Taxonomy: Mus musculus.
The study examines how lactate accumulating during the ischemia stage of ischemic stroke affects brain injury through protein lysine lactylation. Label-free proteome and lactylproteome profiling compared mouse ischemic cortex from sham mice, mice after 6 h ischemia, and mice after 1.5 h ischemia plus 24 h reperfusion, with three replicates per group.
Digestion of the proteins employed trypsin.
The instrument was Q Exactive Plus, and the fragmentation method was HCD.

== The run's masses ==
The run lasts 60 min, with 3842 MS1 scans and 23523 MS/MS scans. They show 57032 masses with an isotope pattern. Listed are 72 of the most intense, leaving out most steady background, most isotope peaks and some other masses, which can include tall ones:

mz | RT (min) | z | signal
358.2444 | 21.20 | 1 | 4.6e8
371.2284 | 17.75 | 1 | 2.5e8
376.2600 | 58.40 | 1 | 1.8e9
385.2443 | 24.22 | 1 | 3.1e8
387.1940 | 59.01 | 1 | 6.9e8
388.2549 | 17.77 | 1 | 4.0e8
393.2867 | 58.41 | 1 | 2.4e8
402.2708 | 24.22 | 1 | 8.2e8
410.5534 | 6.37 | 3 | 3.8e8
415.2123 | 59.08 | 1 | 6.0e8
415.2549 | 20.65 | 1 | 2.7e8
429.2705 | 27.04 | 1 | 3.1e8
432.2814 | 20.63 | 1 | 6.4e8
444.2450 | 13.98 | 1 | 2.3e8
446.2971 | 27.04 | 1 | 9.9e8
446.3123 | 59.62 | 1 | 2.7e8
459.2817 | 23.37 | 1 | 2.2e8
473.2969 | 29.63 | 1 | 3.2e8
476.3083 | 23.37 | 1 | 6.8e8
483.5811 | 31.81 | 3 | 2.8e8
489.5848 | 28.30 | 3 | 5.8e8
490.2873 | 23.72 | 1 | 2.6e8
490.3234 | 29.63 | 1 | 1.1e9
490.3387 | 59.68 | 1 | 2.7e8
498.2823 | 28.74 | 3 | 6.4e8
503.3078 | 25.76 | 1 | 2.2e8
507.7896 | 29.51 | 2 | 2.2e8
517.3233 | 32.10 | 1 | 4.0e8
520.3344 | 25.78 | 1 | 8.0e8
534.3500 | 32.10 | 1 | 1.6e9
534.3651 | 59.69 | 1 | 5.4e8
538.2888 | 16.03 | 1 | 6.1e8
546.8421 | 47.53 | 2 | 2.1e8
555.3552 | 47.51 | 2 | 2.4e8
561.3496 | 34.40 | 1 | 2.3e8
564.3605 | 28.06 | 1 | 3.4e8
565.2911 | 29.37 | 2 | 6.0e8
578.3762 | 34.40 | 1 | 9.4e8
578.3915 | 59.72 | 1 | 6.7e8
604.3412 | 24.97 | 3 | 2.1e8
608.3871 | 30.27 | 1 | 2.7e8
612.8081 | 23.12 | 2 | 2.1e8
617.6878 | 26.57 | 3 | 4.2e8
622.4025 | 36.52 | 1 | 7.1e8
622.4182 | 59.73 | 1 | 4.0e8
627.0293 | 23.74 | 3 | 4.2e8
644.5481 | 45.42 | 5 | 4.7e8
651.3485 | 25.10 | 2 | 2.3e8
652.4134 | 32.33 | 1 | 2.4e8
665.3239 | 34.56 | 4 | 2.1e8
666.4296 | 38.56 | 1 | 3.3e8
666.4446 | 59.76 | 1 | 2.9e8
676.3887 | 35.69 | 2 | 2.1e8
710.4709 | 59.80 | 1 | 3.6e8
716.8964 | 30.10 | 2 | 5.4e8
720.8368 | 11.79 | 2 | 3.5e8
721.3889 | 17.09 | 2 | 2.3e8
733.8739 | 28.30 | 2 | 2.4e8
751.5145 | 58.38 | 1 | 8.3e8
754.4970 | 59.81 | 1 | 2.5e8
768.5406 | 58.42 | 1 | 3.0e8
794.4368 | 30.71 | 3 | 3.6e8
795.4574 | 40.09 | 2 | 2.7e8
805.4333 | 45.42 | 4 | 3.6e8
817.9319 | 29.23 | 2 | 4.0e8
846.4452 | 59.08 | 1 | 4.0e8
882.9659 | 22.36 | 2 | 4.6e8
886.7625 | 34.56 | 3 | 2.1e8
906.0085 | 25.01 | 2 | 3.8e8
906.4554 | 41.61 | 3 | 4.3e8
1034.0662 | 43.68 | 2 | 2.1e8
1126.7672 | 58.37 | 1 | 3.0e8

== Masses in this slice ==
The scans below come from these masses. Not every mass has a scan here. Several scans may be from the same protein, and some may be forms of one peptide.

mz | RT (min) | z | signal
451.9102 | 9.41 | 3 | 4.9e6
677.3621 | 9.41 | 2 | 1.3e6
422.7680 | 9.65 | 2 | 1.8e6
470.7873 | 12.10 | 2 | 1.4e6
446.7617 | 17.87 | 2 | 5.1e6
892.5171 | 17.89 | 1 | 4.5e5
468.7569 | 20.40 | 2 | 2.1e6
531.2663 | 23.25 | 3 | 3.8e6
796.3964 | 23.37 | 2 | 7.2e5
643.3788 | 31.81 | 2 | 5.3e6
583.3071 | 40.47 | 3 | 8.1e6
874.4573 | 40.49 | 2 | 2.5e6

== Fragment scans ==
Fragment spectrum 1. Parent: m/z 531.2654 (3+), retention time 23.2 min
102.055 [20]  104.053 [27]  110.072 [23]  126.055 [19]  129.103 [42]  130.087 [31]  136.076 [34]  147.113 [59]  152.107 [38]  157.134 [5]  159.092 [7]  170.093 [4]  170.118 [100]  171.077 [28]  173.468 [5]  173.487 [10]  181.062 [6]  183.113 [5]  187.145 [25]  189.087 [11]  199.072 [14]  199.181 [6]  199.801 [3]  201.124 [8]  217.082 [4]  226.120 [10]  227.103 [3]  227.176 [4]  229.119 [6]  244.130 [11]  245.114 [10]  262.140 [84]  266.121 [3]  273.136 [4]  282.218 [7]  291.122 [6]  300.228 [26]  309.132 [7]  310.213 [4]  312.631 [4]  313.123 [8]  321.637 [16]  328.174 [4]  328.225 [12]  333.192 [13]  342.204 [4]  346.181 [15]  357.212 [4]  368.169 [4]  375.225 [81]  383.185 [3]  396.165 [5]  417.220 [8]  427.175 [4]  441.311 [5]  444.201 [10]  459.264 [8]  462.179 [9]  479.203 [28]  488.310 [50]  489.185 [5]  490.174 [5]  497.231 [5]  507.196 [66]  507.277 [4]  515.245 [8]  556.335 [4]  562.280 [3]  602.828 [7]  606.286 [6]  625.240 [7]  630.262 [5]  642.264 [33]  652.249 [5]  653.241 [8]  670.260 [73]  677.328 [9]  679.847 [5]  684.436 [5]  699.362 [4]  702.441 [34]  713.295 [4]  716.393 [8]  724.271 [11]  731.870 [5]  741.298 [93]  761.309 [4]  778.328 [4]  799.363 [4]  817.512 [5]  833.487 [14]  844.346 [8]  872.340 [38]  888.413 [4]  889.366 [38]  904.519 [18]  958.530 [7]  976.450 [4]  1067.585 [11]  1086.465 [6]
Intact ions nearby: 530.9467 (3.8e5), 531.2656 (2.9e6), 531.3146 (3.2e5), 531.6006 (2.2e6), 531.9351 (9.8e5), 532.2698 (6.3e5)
Likeliest peptide: ESGNHYAMK(+86.04)ILDK
Conf.: good
Protein: cAMP-dependent protein kinase catalytic subunit alpha (Prkaca, P05132)
Labelled peaks:
ion	m/z
a1	102.055
imm. M	104.053
imm. H	110.072
y1-18	129.103
y1-17	130.087
imm. Y	136.076
y1	147.113
a2	189.087
b2-18	199.072
internal IL-28	199.181
internal LD-28	201.124
b2	217.082
internal IL	227.176
internal LD	229.119
y2-18	244.130
y2-17	245.114
y2	262.140
internal K(+86.04)I-28	300.228
internal GNH	309.132
internal K(+86.04)I	328.225
internal ILD	342.204
internal MK(+86.04)	346.181
y3-18	357.212
y3	375.225
internal SGNH	396.165
internal AMK(+86.04)	417.220
internal K(+86.04)IL	441.311
internal MK(+86.04)I	459.264
y4	488.310
b5-18	507.196
internal K(+86.04)ILD	556.335
y9^2+	602.828
b6-18	670.260
y11-17^2+	679.847
y5-18	684.436
y5	702.441
y12^2+	731.870
b7-18	741.298
y6	833.487
b8-18	872.340
y7	904.519
y8	1067.585
b9-18	1086.465

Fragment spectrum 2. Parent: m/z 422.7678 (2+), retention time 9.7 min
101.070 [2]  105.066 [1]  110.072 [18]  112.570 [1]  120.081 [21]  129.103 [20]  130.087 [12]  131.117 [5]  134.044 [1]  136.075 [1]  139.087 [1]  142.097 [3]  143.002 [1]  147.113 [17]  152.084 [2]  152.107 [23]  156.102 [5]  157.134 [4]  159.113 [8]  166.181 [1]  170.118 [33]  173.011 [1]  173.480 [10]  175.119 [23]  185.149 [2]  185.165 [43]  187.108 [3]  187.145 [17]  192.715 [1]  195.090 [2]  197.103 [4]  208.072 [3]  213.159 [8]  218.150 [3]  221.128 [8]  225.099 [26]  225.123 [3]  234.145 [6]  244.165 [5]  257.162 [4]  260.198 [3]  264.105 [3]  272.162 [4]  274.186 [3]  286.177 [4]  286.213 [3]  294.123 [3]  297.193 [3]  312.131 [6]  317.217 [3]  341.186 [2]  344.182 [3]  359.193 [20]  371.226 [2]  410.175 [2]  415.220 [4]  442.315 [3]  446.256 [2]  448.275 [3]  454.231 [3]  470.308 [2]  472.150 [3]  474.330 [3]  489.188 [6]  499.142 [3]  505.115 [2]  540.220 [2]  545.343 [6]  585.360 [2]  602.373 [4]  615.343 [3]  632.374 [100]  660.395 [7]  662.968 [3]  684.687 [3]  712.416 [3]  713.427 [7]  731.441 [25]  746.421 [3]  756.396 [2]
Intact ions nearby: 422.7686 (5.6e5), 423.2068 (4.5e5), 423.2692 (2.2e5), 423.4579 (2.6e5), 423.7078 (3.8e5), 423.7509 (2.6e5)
Likeliest peptide: IVSGK(+86.04)VR
Conf.: good
Protein: cAMP-dependent protein kinase catalytic subunit alpha (Prkaca, P05132) (or a close relative)
Labelled peaks:
ion	m/z
y1	175.119
a2	185.165
b2	213.159
y2-17	257.162
y2	274.186
b5^2+	286.177
internal SGK(+86.04)	359.193
internal GK(+86.04)V	371.226
y3-18	470.308
y4	545.343
y5-17	615.343
y5	632.374
y6-18	713.427
y6	731.441

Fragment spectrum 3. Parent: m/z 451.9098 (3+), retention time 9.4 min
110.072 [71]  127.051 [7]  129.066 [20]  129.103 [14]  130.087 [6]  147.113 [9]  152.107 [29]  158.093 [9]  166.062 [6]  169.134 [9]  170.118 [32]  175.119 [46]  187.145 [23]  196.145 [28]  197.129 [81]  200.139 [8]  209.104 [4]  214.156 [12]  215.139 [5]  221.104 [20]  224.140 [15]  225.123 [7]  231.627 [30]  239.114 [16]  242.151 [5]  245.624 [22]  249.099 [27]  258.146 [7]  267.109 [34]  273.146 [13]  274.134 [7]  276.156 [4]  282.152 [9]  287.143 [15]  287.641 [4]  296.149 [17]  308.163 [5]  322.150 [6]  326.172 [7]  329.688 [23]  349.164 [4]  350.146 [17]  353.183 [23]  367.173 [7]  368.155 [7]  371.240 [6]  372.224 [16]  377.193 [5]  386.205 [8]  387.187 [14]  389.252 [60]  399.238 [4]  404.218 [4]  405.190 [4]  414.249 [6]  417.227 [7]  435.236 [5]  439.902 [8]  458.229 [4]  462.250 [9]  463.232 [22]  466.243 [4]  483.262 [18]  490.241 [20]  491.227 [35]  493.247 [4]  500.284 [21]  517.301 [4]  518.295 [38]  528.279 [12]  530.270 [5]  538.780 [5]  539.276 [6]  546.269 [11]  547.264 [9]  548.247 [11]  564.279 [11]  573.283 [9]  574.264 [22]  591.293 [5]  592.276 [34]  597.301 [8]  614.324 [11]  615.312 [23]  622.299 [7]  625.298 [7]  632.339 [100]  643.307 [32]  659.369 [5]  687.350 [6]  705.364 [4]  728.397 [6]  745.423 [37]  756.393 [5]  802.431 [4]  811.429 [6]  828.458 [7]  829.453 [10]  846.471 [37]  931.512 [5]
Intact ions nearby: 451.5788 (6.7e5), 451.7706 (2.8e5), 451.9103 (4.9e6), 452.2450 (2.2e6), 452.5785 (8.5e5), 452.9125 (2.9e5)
Likeliest peptide: QIEHTLNEK(+86.04)R
Conf.: good
Protein: cAMP-dependent protein kinase catalytic subunit alpha (Prkaca, P05132) (or a close relative)
Labelled peaks:
ion	m/z
imm. H	110.072
y1-17	158.093
y1	175.119
internal TL-28	187.145
internal TL-18	197.129
a2	214.156
internal TL	215.139
internal HT-18	221.104
b2-18	224.140
b2-17	225.123
internal HT	239.114
b2	242.151
b4-18^2+	245.624
internal EH-18	249.099
internal EH	267.109
b5-18^2+	296.149
y4-17^2+	308.163
internal EHT-18	350.146
b3-18	353.183
internal EHT	368.155
y2-18	371.240
y2-17	372.224
y2	389.252
internal NEK(+86.04)	458.229
internal HTLN	466.243
y7-18^2+	483.262
b4-18	490.241
b4-17	491.227
y3-18	500.284
y3	518.295
b5-18	591.293
b5-17	592.276
y4-18	614.324
y4-17	615.312
y4	632.339
b6-17	705.364
y5-17	728.397
y5	745.423
y6-18	828.458
y6	846.471

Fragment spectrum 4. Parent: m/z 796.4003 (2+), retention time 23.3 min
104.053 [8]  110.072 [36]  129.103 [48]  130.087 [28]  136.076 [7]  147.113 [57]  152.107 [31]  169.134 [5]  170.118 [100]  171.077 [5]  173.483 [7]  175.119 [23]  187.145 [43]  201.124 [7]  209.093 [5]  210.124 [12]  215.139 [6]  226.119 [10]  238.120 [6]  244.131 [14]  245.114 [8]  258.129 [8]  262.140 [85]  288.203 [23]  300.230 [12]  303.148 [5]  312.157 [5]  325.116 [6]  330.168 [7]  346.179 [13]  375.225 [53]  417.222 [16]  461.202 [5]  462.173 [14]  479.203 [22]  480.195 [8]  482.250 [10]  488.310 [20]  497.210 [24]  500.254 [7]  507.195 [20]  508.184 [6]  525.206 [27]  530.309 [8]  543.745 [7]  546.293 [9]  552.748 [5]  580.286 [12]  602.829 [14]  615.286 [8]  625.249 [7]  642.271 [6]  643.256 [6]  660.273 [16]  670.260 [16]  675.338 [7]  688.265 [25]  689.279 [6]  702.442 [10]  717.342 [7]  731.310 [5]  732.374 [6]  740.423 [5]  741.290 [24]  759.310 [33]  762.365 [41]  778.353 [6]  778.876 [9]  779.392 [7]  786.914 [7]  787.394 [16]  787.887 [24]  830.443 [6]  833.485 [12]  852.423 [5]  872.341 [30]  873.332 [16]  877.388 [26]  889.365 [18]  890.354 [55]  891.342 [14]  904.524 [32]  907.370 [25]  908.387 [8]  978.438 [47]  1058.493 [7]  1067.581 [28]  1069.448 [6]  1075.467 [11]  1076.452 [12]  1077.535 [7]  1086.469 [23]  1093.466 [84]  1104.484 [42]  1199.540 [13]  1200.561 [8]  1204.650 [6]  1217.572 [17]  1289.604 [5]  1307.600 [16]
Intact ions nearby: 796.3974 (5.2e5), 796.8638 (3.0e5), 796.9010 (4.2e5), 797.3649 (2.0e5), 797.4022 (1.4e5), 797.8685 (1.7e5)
The same neutral mass as scan 1, at another charge and at about the same time. The peaks in common include that scan's y2, y3, y4, y5, y6, y7, y8 and y9^2+.
Likeliest peptide: ESGNHYAMK(+86.04)ILDK
Conf.: good
Protein: cAMP-dependent protein kinase catalytic subunit alpha (Prkaca, P05132)
Labelled peaks:
ion	m/z
imm. M	104.053
imm. H	110.072
y1-18	129.103
y1-17	130.087
imm. Y	136.076
y1	147.113
y2-18	244.131
y2-17	245.114
y2	262.140
internal MK(+86.04)	346.179
y3	375.225
internal AMK(+86.04)	417.222
y4	488.310
a5	497.210
b5-18	507.195
b5-17	508.184
b5	525.206
b9-18^2+	543.745
b9^2+	552.748
internal YAMK(+86.04)	580.286
y9^2+	602.829
a6	660.273
b6-18	670.260
b6	688.265
y5	702.442
a7	731.310
b7-18	741.290
b7	759.310
precursor-18^2+	787.394
precursor-17^2+	787.887
y6	833.485
b8-18	872.341
b8-17	873.332
b8	890.354
y7	904.524
y8	1067.581
b9-18	1086.469
b9	1104.484
b10-18	1199.540
b10-17	1200.561
y9	1204.650
b10	1217.572

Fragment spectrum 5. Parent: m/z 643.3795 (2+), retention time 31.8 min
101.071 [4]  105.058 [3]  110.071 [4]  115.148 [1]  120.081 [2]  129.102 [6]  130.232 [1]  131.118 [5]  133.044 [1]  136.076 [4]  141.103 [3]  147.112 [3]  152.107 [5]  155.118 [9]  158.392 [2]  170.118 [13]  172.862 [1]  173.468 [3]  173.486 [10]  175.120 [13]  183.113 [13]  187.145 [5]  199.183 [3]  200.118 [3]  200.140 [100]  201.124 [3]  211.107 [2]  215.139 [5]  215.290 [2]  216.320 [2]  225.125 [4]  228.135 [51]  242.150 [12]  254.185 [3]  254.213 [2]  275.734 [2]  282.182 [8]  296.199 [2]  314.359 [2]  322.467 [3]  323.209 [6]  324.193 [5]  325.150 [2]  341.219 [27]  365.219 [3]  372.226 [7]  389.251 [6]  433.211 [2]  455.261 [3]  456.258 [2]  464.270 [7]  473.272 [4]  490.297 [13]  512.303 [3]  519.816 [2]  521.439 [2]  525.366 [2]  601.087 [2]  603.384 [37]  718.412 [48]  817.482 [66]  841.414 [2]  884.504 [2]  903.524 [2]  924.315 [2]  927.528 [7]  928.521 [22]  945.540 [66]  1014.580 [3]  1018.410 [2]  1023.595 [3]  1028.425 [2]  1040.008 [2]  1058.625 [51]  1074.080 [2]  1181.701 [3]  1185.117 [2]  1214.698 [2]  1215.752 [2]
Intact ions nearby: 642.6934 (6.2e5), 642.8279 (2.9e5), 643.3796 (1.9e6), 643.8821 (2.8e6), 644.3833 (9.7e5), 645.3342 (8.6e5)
Likeliest peptide: NLLQVDLTK(+86.04)R
Conf.: good
Protein: cAMP-dependent protein kinase catalytic subunit alpha (Prkaca, P05132) (or a close relative)
Labelled peaks:
ion	m/z
imm. Q	101.071
y1	175.120
internal LT-28	187.145
a2	200.140
b2-17	211.107
internal LT	215.139
b2	228.135
internal LQ	242.150
b3-18	323.209
b3-17	324.193
b3	341.219
y2-17	372.226
y2	389.251
y7-18^2+	464.270
y7^2+	473.272
y3	490.297
y4	603.384
y5	718.412
y6	817.482
y7-18	927.528
y7-17	928.521
y7	945.540
y8	1058.625

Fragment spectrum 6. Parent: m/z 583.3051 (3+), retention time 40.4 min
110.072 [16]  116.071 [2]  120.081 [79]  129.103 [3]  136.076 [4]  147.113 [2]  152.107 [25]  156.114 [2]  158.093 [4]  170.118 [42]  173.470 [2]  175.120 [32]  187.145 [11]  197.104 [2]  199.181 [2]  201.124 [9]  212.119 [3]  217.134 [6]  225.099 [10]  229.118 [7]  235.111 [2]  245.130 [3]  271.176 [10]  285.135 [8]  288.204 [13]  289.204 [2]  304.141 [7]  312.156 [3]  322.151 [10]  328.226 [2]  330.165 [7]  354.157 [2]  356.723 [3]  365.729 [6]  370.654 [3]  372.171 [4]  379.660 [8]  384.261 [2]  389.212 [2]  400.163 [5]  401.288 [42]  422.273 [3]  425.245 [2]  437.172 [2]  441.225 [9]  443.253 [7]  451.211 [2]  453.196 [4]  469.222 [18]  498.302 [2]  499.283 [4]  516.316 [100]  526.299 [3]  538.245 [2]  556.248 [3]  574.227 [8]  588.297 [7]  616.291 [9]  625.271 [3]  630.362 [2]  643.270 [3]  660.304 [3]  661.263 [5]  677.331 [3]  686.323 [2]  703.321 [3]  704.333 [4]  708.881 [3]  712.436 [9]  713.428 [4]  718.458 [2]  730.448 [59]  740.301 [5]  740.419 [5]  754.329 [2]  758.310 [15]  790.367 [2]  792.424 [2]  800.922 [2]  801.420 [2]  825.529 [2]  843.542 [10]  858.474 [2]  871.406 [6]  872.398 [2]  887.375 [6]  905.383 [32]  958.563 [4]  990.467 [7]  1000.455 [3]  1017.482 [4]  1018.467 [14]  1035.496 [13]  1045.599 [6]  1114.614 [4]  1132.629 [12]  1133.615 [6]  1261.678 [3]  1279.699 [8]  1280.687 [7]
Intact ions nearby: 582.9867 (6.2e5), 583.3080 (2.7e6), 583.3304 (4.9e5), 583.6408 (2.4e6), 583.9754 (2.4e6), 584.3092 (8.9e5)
Likeliest peptide: FPSHFSSDLK(+86.04)DLLR
Conf.: good
Protein: cAMP-dependent protein kinase catalytic subunit alpha (Prkaca, P05132) (or a close relative)
Labelled peaks:
ion	m/z
imm. H	110.072
imm. F	120.081
y1-17	158.093
y1	175.120
internal SH-28	197.104
internal DL-28	201.124
a2	217.134
internal SH	225.099
internal DL	229.118
b4^2+	235.111
b2	245.130
y2-17	271.176
internal HF	285.135
y2	288.204
internal PSH-18	304.141
internal PSH	322.151
internal LK(+86.04)	328.226
internal K(+86.04)D	330.165
internal SHF-18	354.157
y5-18^2+	356.723
y5^2+	365.729
internal SHF	372.171
y3-17	384.261
y3	401.288
y6^2+	422.273
internal FSSD	437.172
a4	441.225
internal DLK(+86.04)	443.253
b4-18	451.211
b8^2+	453.196
b4	469.222
y4-18	498.302
y4-17	499.283
y4	516.316
a5	588.297
b5	616.291
b6	703.321
y11^2+	708.881
y5-18	712.436
y5-17	713.428
y5	730.448
y13^2+	800.922
y13^2+ M+1	801.420
y6-18	825.529
y6	843.542
b8-18	887.375
b8	905.383
y7	958.563
a9	990.467
b9-18	1000.455
b9	1018.467
y8	1045.599
y9-18	1114.614
y9	1132.629
y10-18	1261.678
y10	1279.699

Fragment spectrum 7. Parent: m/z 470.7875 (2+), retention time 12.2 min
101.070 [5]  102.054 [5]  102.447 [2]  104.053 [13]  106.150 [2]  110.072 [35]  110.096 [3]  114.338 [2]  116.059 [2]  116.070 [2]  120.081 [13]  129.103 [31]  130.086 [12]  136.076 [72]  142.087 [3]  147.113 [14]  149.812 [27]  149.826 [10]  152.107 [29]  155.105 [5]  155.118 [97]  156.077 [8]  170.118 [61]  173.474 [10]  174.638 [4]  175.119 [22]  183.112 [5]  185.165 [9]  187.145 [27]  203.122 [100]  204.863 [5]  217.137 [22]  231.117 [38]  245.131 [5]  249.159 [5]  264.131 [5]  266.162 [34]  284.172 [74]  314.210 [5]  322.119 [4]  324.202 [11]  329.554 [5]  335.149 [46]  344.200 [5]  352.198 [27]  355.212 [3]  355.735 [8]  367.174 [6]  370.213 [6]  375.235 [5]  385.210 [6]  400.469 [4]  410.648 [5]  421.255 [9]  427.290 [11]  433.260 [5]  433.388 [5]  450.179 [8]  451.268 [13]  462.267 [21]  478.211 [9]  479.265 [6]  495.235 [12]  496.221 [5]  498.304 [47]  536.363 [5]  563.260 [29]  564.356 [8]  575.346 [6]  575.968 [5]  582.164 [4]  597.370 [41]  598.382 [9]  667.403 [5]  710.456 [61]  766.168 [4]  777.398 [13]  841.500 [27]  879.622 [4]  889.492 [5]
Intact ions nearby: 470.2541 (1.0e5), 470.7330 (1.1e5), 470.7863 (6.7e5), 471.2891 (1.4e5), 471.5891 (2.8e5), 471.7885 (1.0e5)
Likeliest peptide: VMLVK(+86.04)HK
Conf.: good
Protein: cAMP-dependent protein kinase catalytic subunit alpha (Prkaca, P05132) (or a close relative)
Labelled peaks:
ion	m/z
imm. M	104.053
imm. H	110.072
y1-18	129.103
y1-17	130.086
y1	147.113
a2	203.122
b2	231.117
y2-18	266.162
y2	284.172
b3	344.200
y5^2+	355.735
y6^2+	421.255
internal LVK(+86.04)	427.290
internal VK(+86.04)H	451.268
precursor-17^2+	462.267
y3	498.304
y4	597.370
y5	710.456
y6	841.500

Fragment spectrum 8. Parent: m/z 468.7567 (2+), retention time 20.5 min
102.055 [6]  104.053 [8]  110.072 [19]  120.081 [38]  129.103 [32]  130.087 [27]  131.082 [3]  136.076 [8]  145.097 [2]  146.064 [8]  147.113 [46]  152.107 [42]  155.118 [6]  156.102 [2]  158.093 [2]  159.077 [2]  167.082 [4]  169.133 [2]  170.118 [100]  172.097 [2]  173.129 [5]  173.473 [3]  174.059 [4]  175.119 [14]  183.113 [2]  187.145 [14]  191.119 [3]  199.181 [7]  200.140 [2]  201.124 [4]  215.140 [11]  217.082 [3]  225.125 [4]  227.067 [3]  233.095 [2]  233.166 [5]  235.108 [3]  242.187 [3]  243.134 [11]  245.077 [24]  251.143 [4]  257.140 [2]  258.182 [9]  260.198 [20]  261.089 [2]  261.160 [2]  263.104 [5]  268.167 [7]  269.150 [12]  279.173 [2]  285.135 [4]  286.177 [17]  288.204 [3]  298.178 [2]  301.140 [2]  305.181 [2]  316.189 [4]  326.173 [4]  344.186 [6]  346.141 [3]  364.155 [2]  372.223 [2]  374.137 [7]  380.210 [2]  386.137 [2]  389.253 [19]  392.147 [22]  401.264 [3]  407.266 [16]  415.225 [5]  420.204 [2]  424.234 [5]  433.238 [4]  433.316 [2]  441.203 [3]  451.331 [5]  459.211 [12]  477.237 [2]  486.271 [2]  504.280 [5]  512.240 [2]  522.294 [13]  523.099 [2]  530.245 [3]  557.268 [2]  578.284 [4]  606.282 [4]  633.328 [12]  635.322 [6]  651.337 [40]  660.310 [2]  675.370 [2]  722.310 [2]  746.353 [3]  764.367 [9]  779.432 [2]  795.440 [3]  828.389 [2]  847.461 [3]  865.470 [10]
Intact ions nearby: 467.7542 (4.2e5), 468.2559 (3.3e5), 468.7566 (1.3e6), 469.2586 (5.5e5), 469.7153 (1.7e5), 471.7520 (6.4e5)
Likeliest peptide: AK(+86.04)EDFLK
Conf.: good
Protein: cAMP-dependent protein kinase catalytic subunit alpha (Prkaca, P05132)
Labelled peaks:
ion	m/z
imm. E	102.055
imm. F	120.081
y1-18	129.103
y1-17	130.087
y1	147.113
y2-18	242.187
a2	258.182
y2	260.198
b2-18	268.167
b2-17	269.150
b2	286.177
y5^2+	326.173
internal EDF-18	374.137
y3-18	389.253
internal EDF	392.147
y3	407.266
b3	415.225
y6-18^2+	424.234
y6^2+	433.238
internal K(+86.04)ED-18	441.203
internal K(+86.04)ED	459.211
y4-18	504.280
b4-18	512.240
y4	522.294
b4	530.245
internal K(+86.04)EDF	606.282
y5-18	633.328
y5	651.337
y6-18	847.461
y6	865.470

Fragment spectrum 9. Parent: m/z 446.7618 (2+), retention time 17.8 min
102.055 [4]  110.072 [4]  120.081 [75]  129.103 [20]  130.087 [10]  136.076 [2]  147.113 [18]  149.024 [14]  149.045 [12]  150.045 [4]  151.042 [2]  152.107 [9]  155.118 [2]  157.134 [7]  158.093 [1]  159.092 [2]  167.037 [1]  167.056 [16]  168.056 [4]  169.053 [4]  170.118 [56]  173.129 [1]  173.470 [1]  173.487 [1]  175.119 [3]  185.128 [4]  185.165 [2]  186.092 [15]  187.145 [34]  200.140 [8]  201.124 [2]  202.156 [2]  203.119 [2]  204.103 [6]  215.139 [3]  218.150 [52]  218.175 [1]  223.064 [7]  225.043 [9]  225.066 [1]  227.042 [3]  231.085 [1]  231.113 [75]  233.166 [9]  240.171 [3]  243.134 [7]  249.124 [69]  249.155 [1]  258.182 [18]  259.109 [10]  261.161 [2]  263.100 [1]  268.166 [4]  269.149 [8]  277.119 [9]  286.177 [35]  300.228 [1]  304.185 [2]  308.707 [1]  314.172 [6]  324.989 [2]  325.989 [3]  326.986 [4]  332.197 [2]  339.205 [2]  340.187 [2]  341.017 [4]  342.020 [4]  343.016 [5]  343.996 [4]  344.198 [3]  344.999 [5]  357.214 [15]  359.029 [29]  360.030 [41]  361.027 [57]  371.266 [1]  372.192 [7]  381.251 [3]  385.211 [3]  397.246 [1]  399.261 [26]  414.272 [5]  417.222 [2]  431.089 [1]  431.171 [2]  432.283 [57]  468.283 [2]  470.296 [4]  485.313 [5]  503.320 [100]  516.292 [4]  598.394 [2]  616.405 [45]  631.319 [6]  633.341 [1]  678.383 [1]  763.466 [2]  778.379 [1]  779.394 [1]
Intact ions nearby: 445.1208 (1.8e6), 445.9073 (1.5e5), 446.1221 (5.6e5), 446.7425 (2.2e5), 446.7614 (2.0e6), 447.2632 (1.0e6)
Likeliest peptide: EFLAK(+86.04)AK
Conf.: good
Protein: cAMP-dependent protein kinase catalytic subunit alpha (Prkaca, P05132) (or a close relative)
Labelled peaks:
ion	m/z
a1	102.055
imm. F	120.081
y1-18	129.103
y1-17	130.087
y1	147.113
y2-18	200.140
y2-17	201.124
y2	218.150
a2	249.124
b2-18	259.109
b2	277.119
y5^2+	308.707
internal FLA	332.197
internal AK(+86.04)A	357.214
b3-18	372.192
internal LAK(+86.04)	399.261
y3-18	414.272
y3	432.283
internal LAK(+86.04)A	470.296
y4-18	485.313
y4	503.320
y5	616.405
y6	763.466

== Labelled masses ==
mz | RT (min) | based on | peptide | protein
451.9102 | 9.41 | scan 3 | QIEHTLNEK(+86.04)R | Prkaca (or a close relative)
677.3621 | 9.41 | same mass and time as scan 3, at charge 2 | QIEHTLNEK(+86.04)R | Prkaca (or a close relative)
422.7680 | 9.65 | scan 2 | IVSGK(+86.04)VR | Prkaca (or a close relative)
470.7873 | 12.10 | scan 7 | VMLVK(+86.04)HK | Prkaca (or a close relative)
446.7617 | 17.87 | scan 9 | EFLAK(+86.04)AK | Prkaca (or a close relative)
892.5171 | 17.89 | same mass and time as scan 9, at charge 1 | EFLAK(+86.04)AK | Prkaca (or a close relative)
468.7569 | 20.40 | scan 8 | AK(+86.04)EDFLK | Prkaca
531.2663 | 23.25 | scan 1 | ESGNHYAMK(+86.04)ILDK | Prkaca
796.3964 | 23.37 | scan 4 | ESGNHYAMK(+86.04)ILDK | Prkaca
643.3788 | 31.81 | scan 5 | NLLQVDLTK(+86.04)R | Prkaca (or a close relative)
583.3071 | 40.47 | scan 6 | FPSHFSSDLK(+86.04)DLLR | Prkaca (or a close relative)
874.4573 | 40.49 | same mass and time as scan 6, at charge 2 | FPSHFSSDLK(+86.04)DLLR | Prkaca (or a close relative)

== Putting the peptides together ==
- Scans 1, 2, 3, 4, 5, 6, 7, 8 and 9: 8 peptides of cAMP-dependent protein kinase catalytic subunit alpha (Prkaca, P05132). These scans cover residues 18-29, 58-77, 85-94 and 251-281 of its 351 residues. 6 of the peptides could also come from a close relative.